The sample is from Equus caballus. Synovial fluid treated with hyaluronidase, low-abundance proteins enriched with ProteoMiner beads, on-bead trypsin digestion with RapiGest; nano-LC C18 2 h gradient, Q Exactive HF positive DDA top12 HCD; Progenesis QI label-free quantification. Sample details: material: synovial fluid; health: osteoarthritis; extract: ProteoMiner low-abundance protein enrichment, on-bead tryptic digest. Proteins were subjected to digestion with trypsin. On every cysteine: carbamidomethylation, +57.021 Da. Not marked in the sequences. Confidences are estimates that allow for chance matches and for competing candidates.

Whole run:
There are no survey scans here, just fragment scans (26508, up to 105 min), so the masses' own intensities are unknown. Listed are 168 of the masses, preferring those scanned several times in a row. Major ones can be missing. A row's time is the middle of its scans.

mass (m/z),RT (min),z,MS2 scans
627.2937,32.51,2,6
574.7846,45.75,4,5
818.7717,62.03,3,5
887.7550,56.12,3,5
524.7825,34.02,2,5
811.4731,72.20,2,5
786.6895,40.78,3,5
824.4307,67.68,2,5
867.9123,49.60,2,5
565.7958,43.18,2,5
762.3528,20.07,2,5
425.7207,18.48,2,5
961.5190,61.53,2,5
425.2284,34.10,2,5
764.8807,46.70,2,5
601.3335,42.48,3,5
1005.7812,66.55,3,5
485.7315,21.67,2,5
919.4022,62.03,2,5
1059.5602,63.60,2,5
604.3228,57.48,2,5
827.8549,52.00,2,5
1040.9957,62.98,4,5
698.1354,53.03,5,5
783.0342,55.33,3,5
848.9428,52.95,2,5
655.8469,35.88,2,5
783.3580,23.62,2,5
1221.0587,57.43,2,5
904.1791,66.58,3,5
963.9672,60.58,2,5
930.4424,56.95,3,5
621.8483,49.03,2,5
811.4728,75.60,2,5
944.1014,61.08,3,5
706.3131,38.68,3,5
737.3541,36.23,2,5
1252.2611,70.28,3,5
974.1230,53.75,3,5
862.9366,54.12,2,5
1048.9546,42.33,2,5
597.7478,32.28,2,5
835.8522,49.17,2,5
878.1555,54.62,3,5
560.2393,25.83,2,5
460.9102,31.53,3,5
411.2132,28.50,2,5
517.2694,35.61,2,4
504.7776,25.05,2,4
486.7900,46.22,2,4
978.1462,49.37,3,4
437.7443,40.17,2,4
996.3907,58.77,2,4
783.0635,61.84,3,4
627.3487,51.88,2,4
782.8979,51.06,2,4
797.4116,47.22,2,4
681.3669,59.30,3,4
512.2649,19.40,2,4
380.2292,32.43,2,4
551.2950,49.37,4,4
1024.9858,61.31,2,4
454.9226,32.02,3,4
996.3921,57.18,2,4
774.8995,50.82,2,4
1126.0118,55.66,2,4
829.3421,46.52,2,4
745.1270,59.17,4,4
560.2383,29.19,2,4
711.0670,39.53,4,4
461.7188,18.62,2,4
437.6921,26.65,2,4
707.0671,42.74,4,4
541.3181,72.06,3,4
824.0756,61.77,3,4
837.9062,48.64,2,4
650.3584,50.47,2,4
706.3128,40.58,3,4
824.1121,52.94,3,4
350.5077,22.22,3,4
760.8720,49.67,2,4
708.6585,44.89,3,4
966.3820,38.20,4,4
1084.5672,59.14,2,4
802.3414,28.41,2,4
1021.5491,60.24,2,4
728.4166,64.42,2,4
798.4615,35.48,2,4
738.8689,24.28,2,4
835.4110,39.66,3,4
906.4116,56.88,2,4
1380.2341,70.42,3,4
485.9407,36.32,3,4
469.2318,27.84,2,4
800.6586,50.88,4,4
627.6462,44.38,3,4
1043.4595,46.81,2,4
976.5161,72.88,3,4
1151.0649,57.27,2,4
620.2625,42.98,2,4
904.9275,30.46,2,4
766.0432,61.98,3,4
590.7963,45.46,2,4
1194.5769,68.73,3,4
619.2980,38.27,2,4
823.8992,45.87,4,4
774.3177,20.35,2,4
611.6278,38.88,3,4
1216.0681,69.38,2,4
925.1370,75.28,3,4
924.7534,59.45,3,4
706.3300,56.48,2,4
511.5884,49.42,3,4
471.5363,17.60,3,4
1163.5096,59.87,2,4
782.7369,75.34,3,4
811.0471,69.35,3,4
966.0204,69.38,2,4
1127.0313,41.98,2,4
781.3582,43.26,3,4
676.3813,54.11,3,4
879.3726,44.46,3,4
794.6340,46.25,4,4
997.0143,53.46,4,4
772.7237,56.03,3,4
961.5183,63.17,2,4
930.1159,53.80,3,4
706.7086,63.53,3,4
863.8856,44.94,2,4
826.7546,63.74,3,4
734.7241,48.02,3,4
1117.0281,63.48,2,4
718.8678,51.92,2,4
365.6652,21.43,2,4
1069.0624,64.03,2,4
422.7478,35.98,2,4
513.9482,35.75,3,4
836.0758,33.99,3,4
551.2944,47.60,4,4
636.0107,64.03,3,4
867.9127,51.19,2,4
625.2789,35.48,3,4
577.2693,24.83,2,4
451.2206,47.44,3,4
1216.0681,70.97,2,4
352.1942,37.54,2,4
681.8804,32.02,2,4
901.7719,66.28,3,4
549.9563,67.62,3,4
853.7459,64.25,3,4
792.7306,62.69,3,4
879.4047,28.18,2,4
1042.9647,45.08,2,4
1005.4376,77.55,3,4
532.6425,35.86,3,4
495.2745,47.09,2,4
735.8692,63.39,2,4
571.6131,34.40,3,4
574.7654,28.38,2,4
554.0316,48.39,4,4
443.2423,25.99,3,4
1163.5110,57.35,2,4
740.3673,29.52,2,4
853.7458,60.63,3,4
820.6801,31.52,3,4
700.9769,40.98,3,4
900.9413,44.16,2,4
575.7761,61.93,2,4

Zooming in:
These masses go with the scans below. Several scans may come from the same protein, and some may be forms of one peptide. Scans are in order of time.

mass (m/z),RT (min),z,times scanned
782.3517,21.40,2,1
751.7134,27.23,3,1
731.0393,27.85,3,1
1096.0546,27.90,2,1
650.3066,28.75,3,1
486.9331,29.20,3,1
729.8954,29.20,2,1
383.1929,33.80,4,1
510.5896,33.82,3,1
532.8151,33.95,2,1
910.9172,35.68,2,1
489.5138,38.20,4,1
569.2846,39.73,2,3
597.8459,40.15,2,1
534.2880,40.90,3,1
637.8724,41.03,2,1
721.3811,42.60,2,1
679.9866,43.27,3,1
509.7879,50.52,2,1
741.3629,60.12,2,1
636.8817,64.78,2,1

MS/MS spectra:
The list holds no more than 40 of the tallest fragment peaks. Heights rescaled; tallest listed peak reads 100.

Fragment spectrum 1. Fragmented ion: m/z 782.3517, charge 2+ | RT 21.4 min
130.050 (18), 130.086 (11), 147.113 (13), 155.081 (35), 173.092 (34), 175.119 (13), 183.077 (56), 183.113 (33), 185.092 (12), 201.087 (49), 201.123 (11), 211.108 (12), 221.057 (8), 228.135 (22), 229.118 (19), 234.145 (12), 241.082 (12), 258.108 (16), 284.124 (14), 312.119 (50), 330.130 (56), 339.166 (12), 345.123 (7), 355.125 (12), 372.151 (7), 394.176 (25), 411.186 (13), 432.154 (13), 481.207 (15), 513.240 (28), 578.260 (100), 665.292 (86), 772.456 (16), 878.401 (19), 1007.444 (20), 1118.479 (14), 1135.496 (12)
Putative peptide: EAEVQENVSPSCSK, probability 99%
From: Apolipoprotein B (APOB, A0A3Q2HRX3)
Peak assignments: y5 at 578.26; y6 at 665.29; b3 at 330.13; b2-H2O at 183.08; b3-H2O at 312.12; b2 at 201.09; a2 at 173.09; y3 at 394.18; int. VQ at 228.14; y9 at 1007.44; y8 at 878.40; int. EV at 229.12; int. QE at 258.11; y4 at 481.21; y10-NH3 at 1118.48; b4-H2O at 411.19; int. SPSC at 432.15; y1 at 147.11; y10 at 1135.50; int. SP at 185.09; y2 at 234.15; int. EV-H2O at 211.11; int. EV-CO at 201.12; y1-NH3 at 130.09; int. QEN at 372.15; int. PSC at 345.12

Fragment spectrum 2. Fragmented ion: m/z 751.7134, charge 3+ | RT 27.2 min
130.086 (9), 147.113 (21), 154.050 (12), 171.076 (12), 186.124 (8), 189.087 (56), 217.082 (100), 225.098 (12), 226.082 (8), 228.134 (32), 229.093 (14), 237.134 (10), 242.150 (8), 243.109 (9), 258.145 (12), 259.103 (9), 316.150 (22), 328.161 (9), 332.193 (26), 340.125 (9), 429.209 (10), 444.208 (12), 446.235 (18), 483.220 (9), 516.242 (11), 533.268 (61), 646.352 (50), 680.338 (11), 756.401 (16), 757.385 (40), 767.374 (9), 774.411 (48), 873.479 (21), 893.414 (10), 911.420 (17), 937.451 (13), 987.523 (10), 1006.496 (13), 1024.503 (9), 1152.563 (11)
Putative peptide: SEVQVHSGSLQNNVQLSNGQK, probability 99%
From: Apolipoprotein B (APOB, A0A3Q2HRX3)
Peak assignments: b2 at 217.08; y5 at 533.27; a2 at 189.09; y6 at 646.35; y7 at 774.41; y7-NH3 at 757.39; int. VQ at 228.13; y3 at 332.19; b3 at 316.15; y8 at 873.48; y1 at 147.11; y4 at 446.24; b9 at 911.42; y7-H2O at 756.40; int. NN at 229.09; b10-H2O at 1006.50; int. HS at 225.10; b4 at 444.21; y2-NH3 at 258.15; b6 at 680.34; y5-NH3 at 516.24; b11 at 1152.56; int. VH at 237.13; b9-H2O at 893.41; y4-NH3 at 429.21; y9 at 987.52; int. NNV at 328.16; b7 at 767.37; int. SNG at 259.10; y1-NH3 at 130.09; int. QN at 243.11; b10 at 1024.50; int. LQ at 242.15

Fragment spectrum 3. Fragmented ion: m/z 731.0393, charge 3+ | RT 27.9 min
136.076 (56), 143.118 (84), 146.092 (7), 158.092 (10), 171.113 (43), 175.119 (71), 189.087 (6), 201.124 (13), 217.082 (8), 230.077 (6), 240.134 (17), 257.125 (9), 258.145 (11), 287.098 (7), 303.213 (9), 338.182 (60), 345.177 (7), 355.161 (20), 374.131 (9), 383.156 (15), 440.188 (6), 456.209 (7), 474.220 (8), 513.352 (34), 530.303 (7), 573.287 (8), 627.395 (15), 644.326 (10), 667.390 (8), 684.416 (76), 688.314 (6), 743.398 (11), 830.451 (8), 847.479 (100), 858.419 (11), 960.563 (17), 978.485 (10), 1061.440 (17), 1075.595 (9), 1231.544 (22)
Putative peptide: AVSEKEVDSGNDIYGNPIKR, probability 99%
From: Metalloproteinase inhibitor 2 (TIMP2, F7BEE7)
Peak assignments: y7 at 847.48; a2 at 143.12; y6 at 684.42; y1 at 175.12; Y immonium at 136.08; b2 at 171.11; y4 at 513.35; b12 at 1231.54; b3-H2O at 240.13; y8 at 960.56; y5 at 627.40; b7 at 743.40; b3 at 258.15; b8 at 858.42; y1-NH3 at 158.09; b6 at 644.33; y9 at 1075.60; y2 at 303.21; int. DSGN at 374.13; y7-NH3 at 830.45; y6-NH3 at 667.39; int. SE at 217.08; int. SEKE at 474.22; int. SEK at 345.18; int. GND at 287.10; int. SE-CO at 189.09; int. ND at 230.08

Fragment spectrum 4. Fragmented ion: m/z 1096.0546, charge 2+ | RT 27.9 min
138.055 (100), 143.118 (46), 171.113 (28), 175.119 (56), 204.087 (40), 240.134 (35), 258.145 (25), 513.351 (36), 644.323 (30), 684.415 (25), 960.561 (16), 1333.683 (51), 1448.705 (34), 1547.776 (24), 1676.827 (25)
The same neutral mass as scan 3, in a different charge state and at about the same time. The peaks in common include that scan's b2, b3, b6, y1, y4, y6 and y8.
Putative peptide: AVSEKEVDSGNDIYGNPIKR, probability 99%
From: Metalloproteinase inhibitor 2 (TIMP2, F7BEE7)
Peak assignments: y1 at 175.12; y12 at 1333.68; a2 at 143.12; y4 at 513.35; b3-H2O at 240.13; y13 at 1448.71; b6 at 644.32; b2 at 171.11; y6 at 684.42; b3 at 258.15; y15 at 1676.83; y14 at 1547.78; y8 at 960.56

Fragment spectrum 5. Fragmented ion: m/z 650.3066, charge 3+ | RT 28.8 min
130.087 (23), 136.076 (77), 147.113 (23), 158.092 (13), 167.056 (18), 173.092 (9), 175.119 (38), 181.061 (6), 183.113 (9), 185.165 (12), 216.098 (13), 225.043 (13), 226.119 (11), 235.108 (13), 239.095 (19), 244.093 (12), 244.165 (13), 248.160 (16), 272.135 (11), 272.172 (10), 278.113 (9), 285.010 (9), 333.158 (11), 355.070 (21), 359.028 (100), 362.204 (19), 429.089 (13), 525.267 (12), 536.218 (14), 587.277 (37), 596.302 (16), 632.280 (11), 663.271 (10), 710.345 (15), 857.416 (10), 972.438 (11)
Putative peptide: LNKNEYSQDFNAYNTK, probability 99%
From: Apolipoprotein B (APOB, A0A3Q2HRX3)
Peak assignments: Y immonium at 136.08; y1-NH3 at 130.09; y1 at 147.11; y3 at 362.20; y2 at 248.16; y5 at 596.30; y6 at 710.35; y4 at 525.27; int. FNA at 333.16; y8 at 972.44; y7 at 857.42; y3-NH3++ at 173.09

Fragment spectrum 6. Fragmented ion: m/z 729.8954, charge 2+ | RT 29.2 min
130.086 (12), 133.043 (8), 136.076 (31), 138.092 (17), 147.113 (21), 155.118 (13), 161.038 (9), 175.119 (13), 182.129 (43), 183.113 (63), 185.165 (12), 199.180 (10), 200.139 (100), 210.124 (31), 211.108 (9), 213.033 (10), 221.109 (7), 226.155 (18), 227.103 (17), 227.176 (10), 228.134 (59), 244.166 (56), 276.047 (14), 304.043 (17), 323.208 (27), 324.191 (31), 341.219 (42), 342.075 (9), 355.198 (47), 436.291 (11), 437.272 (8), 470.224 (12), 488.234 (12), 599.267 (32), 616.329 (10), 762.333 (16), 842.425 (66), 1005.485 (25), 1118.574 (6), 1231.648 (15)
Putative peptide: QVLLYPEKDEPK, probability 99%
From: Apolipoprotein B (APOB, A0A3Q2HRX3)
Peak assignments: a2 at 200.14; y7 at 842.43; b2 at 228.13; y2 at 244.17; y3-H2O at 355.20; b3 at 341.22; int. PEKDE at 599.27; b2-H2O at 210.12; b3-NH3 at 324.19; Y immonium at 136.08; b3-H2O at 323.21; y8 at 1005.49; y1 at 147.11; y2-H2O at 226.16; int. PE at 227.10; y10 at 1231.65; y4 at 488.23; y1-NH3 at 130.09; y4-H2O at 470.22; b4-H2O at 436.29; y5 at 616.33; int. LL-CO at 199.18; int. LL at 227.18; b2-NH3 at 211.11; b4-NH3 at 437.27; y9 at 1118.57

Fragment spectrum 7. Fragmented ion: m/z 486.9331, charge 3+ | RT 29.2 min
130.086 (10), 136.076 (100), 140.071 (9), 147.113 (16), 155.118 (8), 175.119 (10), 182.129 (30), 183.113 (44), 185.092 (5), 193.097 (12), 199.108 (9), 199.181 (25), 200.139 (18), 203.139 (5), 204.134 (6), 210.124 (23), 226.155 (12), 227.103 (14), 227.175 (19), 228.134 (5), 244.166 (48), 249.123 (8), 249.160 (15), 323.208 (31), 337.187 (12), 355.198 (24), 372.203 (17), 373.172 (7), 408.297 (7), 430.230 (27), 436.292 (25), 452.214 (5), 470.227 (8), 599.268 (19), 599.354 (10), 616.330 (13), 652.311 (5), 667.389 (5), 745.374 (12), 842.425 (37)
The same neutral mass as scan 6, at another charge and at about the same time. Shared peaks include scan 6's b2, y1, y2, y5 and y7.
Putative peptide: QVLLYPEKDEPK, probability 99%
From: Apolipoprotein B (APOB, A0A3Q2HRX3)
Peak assignments: Y immonium at 136.08; y2 at 244.17; y7 at 842.43; b3-H2O at 323.21; int. LL-CO at 199.18; b4-H2O at 436.29; y3-H2O at 355.20; b2-H2O at 210.12; int. PEKDE at 599.27; int. LL at 227.18; a2 at 200.14; y1 at 147.11; int. PE at 227.10; y5 at 616.33; y2-H2O at 226.16; y6 at 745.37; y1-NH3 at 130.09; b5-H2O at 599.35; int. PE-CO at 199.11; y4-H2O at 470.23; int. EKD at 373.17; b2 at 228.13

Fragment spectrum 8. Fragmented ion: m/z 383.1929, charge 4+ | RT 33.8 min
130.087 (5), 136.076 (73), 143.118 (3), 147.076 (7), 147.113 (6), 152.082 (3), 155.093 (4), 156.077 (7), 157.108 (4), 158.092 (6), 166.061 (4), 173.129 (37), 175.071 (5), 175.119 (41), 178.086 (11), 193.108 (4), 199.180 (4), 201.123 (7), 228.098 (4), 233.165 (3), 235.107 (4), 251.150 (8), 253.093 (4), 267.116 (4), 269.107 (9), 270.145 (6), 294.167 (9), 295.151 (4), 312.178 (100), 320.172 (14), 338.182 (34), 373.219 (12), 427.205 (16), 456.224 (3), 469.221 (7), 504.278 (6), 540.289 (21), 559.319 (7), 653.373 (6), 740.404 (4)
Putative peptide: SLHMYASSLLDHR, probability 99%
From: Apolipoprotein B (APOB, A0A3Q2HRX3)
Peak assignments: y2 at 312.18; Y immonium at 136.08; y1 at 175.12; a2 at 173.13; b3 at 338.18; y4 at 540.29; y3 at 427.21; b3-H2O at 320.17; y2-H2O at 294.17; int. HM at 269.11; int. LH at 251.15; int. SS-CO at 147.08; b4 at 469.22; b2 at 201.12; y5 at 653.37; y1-NH3 at 158.09; int. SS at 175.07; y2-NH3 at 295.15; y6 at 740.40; int. DH at 253.09; int. YA at 235.11; y1-H2O at 157.11

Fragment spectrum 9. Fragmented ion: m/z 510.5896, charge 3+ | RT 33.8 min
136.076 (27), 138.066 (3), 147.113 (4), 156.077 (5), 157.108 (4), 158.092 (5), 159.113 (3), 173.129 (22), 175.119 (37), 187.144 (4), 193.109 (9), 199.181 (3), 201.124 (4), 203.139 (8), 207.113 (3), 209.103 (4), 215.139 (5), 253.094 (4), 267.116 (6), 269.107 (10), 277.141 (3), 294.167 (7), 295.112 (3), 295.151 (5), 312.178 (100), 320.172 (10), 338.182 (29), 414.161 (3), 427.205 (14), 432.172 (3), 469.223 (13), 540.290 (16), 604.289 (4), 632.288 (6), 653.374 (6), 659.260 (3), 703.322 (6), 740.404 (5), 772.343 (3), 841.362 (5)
The same neutral mass as scan 8, at another charge and at about the same time. The peaks in common include that scan's b3, b4, y1, y2, y3, y4, y5 and y6.
Putative peptide: SLHMYASSLLDHR, probability 99%
From: Apolipoprotein B (APOB, A0A3Q2HRX3)
Peak assignments: y2 at 312.18; y1 at 175.12; b3 at 338.18; Y immonium at 136.08; a2 at 173.13; y4 at 540.29; y3 at 427.21; b4 at 469.22; b3-H2O at 320.17; int. HM at 269.11; y2-H2O at 294.17; b6 at 703.32; b5 at 632.29; int. MY-CO at 267.12; y5 at 653.37; y6 at 740.40; y1-NH3 at 158.09; y2-NH3 at 295.15; int. DH at 253.09; y1-H2O at 157.11; b2 at 201.12; a5 at 604.29; b7-H2O at 772.34; int. HMY at 432.17; int. MY at 295.11

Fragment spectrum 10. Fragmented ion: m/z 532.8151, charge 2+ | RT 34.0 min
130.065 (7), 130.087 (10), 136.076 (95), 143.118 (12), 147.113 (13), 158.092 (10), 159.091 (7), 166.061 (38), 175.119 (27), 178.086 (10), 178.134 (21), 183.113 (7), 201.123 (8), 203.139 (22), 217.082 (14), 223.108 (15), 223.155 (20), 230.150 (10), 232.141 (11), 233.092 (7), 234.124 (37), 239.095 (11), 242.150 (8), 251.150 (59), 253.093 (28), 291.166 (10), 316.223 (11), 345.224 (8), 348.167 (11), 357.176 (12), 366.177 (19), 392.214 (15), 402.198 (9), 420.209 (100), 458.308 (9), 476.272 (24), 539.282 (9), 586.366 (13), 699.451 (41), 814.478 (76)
Putative peptide: LHDLQLLGR, probability 99%
From: Apolipoprotein B (APOB, A0A3Q2HRX3)
Peak assignments: y7 at 814.48; b2 at 251.15; y6 at 699.45; y1 at 175.12; y8++ at 476.27; a2 at 223.16; b3 at 366.18; y5 at 586.37; int. DLQ at 357.18; b3-H2O at 348.17; y2 at 232.14; y1-NH3 at 158.09; y4 at 458.31; y3 at 345.22

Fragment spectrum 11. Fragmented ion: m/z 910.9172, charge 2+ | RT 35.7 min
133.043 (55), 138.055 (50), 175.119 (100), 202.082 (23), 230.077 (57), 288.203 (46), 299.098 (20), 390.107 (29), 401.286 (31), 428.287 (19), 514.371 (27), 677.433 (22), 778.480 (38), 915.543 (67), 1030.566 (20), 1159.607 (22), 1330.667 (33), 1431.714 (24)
Putative peptide: NDCTGNEDHTYLILR, probability 99%
From: Apolipoprotein B (APOB, A0A3Q2HRX3)
Peak assignments: y1 at 175.12; y7 at 915.54; b2 at 230.08; C(cam) immonium at 133.04; y2 at 288.20; y6 at 778.48; y11 at 1330.67; y3 at 401.29; b3 at 390.11; y4 at 514.37; y12 at 1431.71; a2 at 202.08; y9 at 1159.61; y5 at 677.43; y8 at 1030.57

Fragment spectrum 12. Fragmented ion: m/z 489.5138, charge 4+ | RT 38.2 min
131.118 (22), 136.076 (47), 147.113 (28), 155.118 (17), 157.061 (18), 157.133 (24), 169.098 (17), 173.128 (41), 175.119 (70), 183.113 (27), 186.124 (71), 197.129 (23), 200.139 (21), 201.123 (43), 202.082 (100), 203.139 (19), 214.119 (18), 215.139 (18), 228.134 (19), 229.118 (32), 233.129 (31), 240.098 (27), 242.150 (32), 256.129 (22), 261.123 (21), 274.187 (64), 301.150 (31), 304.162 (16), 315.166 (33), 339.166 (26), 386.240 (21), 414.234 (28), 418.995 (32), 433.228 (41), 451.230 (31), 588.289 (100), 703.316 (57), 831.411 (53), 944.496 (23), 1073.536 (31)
Putative peptide: LSNVLQQVEIKDHFER, probability 99%
From: Apolipoprotein B (APOB, A0A3Q2HRX3)
Peak assignments: y4 at 588.29; y1 at 175.12; y5 at 703.32; y6 at 831.41; b2 at 201.12; a2 at 173.13; b3 at 315.17; y3 at 451.23; int. SNV at 301.15; y8 at 1073.54; b4 at 414.23; b2-H2O at 183.11; y7 at 944.50; a4 at 386.24; y2 at 304.16

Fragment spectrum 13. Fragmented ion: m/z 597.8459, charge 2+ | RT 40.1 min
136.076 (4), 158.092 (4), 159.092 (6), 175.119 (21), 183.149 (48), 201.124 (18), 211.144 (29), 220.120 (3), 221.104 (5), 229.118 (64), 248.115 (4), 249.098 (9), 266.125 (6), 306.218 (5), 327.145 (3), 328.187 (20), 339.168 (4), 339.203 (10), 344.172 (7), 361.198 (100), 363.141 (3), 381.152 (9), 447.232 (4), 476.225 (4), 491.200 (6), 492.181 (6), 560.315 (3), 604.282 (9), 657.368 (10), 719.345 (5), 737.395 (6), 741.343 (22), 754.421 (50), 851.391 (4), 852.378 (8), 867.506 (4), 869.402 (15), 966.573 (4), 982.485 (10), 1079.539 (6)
Putative peptide: VEVIPPLTGNR, probability 99%
From: Apolipoprotein B (APOB, A0A3Q2HRX3)
Peak assignments: b2 at 229.12; y7 at 754.42; y1 at 175.12; b3 at 328.19; a2 at 201.12; y6 at 657.37; y7-NH3 at 737.40; y8 at 867.51; y1-NH3 at 158.09; y9 at 966.57; y4 at 447.23; y5 at 560.32

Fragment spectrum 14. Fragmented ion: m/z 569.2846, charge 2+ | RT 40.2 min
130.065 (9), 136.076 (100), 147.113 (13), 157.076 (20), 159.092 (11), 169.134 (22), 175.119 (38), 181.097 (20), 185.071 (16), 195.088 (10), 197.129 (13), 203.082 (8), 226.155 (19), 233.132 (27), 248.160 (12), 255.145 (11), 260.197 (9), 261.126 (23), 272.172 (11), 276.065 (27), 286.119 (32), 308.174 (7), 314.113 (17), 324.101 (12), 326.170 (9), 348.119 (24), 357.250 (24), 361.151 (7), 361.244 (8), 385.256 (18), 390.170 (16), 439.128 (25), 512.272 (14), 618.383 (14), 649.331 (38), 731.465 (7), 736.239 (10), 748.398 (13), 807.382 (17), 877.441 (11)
Putative peptide: M[Oxidation]LEVPYVDR, probability 99%
From: Coagulation factor X (F10, F6TDH5)
Peak assignments: Y immonium at 136.08; y1 at 175.12; y5 at 649.33; a2 at 233.13; b2 at 261.13; b3 at 390.17; b2-CH4SO at 197.13; y6 at 748.40; y7 at 877.44; b3-CH4SO at 326.17

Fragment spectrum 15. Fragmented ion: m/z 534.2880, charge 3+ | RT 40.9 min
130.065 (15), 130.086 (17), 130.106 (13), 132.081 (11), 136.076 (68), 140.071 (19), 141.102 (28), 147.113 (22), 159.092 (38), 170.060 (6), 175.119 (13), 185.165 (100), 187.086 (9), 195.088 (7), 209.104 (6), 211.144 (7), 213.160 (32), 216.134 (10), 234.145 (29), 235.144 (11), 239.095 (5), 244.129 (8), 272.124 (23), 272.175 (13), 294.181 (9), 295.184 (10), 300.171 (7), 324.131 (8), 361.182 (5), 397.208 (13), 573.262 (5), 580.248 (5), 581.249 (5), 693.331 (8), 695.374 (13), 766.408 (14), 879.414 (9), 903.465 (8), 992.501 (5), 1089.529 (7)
Putative peptide: LVLWGEHAGQLYSK, probability 99%
From: Apolipoprotein B (APOB, A0A3Q2HRX3)
Peak assignments: a2 at 185.17; Y immonium at 136.08; W immonium at 159.09; b2 at 213.16; y2 at 234.15; y1 at 147.11; y1-NH3 at 130.09; y7 at 766.41; y6 at 695.37; int. LW-CO at 272.18; y3 at 397.21; y2-H2O at 216.13; y8 at 903.47; int. GEH at 324.13; y10 at 1089.53; int. LW at 300.17; int. HA at 209.10

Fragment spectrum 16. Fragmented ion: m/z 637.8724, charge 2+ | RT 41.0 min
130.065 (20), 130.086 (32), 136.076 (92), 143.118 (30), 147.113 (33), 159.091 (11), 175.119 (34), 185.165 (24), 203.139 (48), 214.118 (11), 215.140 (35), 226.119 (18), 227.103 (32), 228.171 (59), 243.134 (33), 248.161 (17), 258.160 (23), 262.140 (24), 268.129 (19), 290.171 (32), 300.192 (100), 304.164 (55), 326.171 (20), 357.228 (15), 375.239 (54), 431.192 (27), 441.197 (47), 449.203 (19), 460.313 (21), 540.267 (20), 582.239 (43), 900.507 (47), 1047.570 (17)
Putative peptide: VKFPEVDVLTK, probability 99%
From: Apolipoprotein B (APOB, A0A3Q2HRX3)
Peak assignments: b2 at 228.17; b3 at 375.24; y8 at 900.51; int. PEVD at 441.20; y1 at 147.11; y1-NH3 at 130.09; y4 at 460.31; int. PEV at 326.17; int. PEVDV at 540.27; y2 at 248.16; y9 at 1047.57; b3-H2O at 357.23

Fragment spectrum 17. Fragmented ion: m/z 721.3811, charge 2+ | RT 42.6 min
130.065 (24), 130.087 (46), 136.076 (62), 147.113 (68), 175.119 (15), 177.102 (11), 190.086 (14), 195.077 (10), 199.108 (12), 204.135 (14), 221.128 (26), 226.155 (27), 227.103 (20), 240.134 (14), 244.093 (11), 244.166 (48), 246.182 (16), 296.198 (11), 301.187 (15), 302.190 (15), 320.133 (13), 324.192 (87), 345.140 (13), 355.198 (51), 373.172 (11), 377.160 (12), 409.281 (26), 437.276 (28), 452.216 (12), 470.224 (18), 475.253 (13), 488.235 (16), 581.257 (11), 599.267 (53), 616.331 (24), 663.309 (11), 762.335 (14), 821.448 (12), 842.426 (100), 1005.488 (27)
Against scan 6, the neutral mass is about 17.03 Da lighter. Shared peaks include that scan's y1, y2, y4, y5, y7 and y8. Shifted by that mass: scan 6's b3 to 324.19.
Putative peptide: [Gln->pyro-Glu]-QVLLYPEKDEPK, probability 99%
From: Apolipoprotein B (APOB, A0A3Q2HRX3)
Peak assignments: y7 at 842.43; b3 at 324.19; y1 at 147.11; Y immonium at 136.08; int. PEKDE at 599.27; y3-H2O at 355.20; y2 at 244.17; y1-NH3 at 130.09; b4 at 437.28; y2-H2O at 226.16; y8 at 1005.49; a4 at 409.28; y5 at 616.33; int. PE at 227.10; y4-H2O at 470.22; y4 at 488.24; int. PE-CO at 199.11; a3 at 296.20; int. EKD at 373.17

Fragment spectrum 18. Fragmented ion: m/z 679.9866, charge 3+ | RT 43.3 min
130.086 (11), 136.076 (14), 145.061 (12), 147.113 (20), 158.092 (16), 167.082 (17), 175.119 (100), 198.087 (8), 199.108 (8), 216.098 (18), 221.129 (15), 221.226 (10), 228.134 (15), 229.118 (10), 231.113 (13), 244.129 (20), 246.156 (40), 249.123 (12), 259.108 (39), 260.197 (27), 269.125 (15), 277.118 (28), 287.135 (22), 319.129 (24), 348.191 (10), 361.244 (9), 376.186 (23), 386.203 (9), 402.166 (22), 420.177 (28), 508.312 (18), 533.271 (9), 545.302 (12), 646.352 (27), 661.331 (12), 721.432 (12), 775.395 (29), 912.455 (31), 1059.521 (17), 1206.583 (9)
Putative peptide: SGVQMNTNFFHETGLEAR, probability 99%
From: Apolipoprotein B (APOB, A0A3Q2HRX3)
Peak assignments: y1 at 175.12; y2 at 246.16; y8 at 912.46; y7 at 775.40; y6 at 646.35; b3 at 244.13; y9 at 1059.52; y1-NH3 at 158.09; b2 at 145.06; y5 at 545.30; y10 at 1206.58

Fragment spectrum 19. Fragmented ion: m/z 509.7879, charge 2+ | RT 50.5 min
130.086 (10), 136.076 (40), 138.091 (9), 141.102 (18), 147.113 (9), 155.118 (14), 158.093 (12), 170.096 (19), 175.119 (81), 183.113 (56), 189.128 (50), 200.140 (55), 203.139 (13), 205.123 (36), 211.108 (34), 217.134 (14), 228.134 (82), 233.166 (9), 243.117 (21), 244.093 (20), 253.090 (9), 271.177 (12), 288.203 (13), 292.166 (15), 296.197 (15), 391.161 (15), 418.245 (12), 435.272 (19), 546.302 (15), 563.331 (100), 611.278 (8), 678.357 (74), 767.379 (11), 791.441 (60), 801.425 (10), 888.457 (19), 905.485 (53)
Putative peptide: INIDQFLR, probability 99%
From: Apolipoprotein B (APOB, A0A3Q2HRX3)
Peak assignments: y4 at 563.33; b2 at 228.13; y1 at 175.12; y5 at 678.36; y6 at 791.44; a2 at 200.14; y7 at 905.49; b2-NH3 at 211.11; int. DQ at 244.09; y3 at 435.27; y7-NH3 at 888.46; y4-NH3 at 546.30; int. DQF at 391.16; y2 at 288.20; y3-NH3 at 418.25; y2-NH3 at 271.18; y1-NH3 at 158.09

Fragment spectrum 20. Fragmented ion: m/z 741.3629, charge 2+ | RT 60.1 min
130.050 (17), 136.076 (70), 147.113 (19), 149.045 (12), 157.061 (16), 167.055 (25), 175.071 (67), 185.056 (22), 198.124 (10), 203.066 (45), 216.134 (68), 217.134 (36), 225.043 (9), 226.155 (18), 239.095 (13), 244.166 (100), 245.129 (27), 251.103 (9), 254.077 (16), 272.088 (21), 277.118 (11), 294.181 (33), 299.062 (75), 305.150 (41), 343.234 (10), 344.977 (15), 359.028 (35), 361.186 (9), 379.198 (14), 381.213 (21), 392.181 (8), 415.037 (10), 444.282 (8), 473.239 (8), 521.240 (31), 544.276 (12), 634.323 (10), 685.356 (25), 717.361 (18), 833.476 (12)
Putative peptide: DSSDPFFEITVPK, probability 99%
From: Apolipoprotein B (APOB, A0A3Q2HRX3)
Peak assignments: y2 at 244.17; a2 at 175.07; b2 at 203.07; int. PFFE at 521.24; b2-H2O at 185.06; b3-H2O at 272.09; y1 at 147.11; y2-H2O at 226.16; y7 at 833.48; y3 at 343.23; int. PFFEI at 634.32; y4 at 444.28

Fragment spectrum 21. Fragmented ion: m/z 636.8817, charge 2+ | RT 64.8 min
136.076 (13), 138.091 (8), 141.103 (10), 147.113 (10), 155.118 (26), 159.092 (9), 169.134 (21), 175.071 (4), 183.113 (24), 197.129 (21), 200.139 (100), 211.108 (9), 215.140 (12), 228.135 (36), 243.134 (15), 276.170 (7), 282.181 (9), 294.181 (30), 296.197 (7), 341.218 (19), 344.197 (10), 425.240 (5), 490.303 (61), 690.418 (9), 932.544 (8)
Putative peptide: NLLELSLPVFK, probability 99%
From: Apolipoprotein B (APOB, A0A3Q2HRX3)
Peak assignments: a2 at 200.14; y4 at 490.30; b2 at 228.14; y2 at 294.18; int. PV at 197.13; int. PV-CO at 169.13; b3 at 341.22; int. LE at 243.13; int. LE-CO at 215.14; int. PVF at 344.20; y1 at 147.11; y6 at 690.42; b2-NH3 at 211.11; y8 at 932.54; y2-H2O at 276.17

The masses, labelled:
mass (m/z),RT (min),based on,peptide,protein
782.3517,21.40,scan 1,EAEVQENVSPSCSK,APOB
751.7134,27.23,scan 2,SEVQVHSGSLQNNVQLSNGQK,APOB
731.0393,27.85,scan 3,AVSEKEVDSGNDIYGNPIKR,TIMP2
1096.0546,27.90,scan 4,AVSEKEVDSGNDIYGNPIKR,TIMP2
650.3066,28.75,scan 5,LNKNEYSQDFNAYNTK,APOB
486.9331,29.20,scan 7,QVLLYPEKDEPK,APOB
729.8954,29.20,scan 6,QVLLYPEKDEPK,APOB
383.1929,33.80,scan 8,SLHMYASSLLDHR,APOB
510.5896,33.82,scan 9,SLHMYASSLLDHR,APOB
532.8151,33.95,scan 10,LHDLQLLGR,APOB
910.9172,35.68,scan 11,NDCTGNEDHTYLILR,APOB
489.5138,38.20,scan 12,LSNVLQQVEIKDHFER,APOB
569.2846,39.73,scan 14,M[Oxidation]LEVPYVDR,F10
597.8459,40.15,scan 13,VEVIPPLTGNR,APOB
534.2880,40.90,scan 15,LVLWGEHAGQLYSK,APOB
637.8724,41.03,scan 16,VKFPEVDVLTK,APOB
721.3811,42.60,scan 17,[Gln->pyro-Glu]-QVLLYPEKDEPK,APOB
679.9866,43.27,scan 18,SGVQMNTNFFHETGLEAR,APOB
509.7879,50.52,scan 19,INIDQFLR,APOB
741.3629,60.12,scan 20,DSSDPFFEITVPK,APOB
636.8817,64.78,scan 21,NLLELSLPVFK,APOB

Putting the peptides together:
- Scans 1, 2, 5, 6, 7, 8, 9, 10, 11, 12, 13, 15, 16, 17, 18, 19, 20 and 21: 15 peptides of Apolipoprotein B (APOB, A0A3Q2HRX3). These scans cover residues 23-36, 135-146, 471-485, 784-792, 892-909, 945-955, 1198-1210, 1911-1924, 1981-1996, 2096-2103, 2371-2386, 3303-3313, 3627-3647, 3781-3791 and 3797-3809 of its 4562 residues.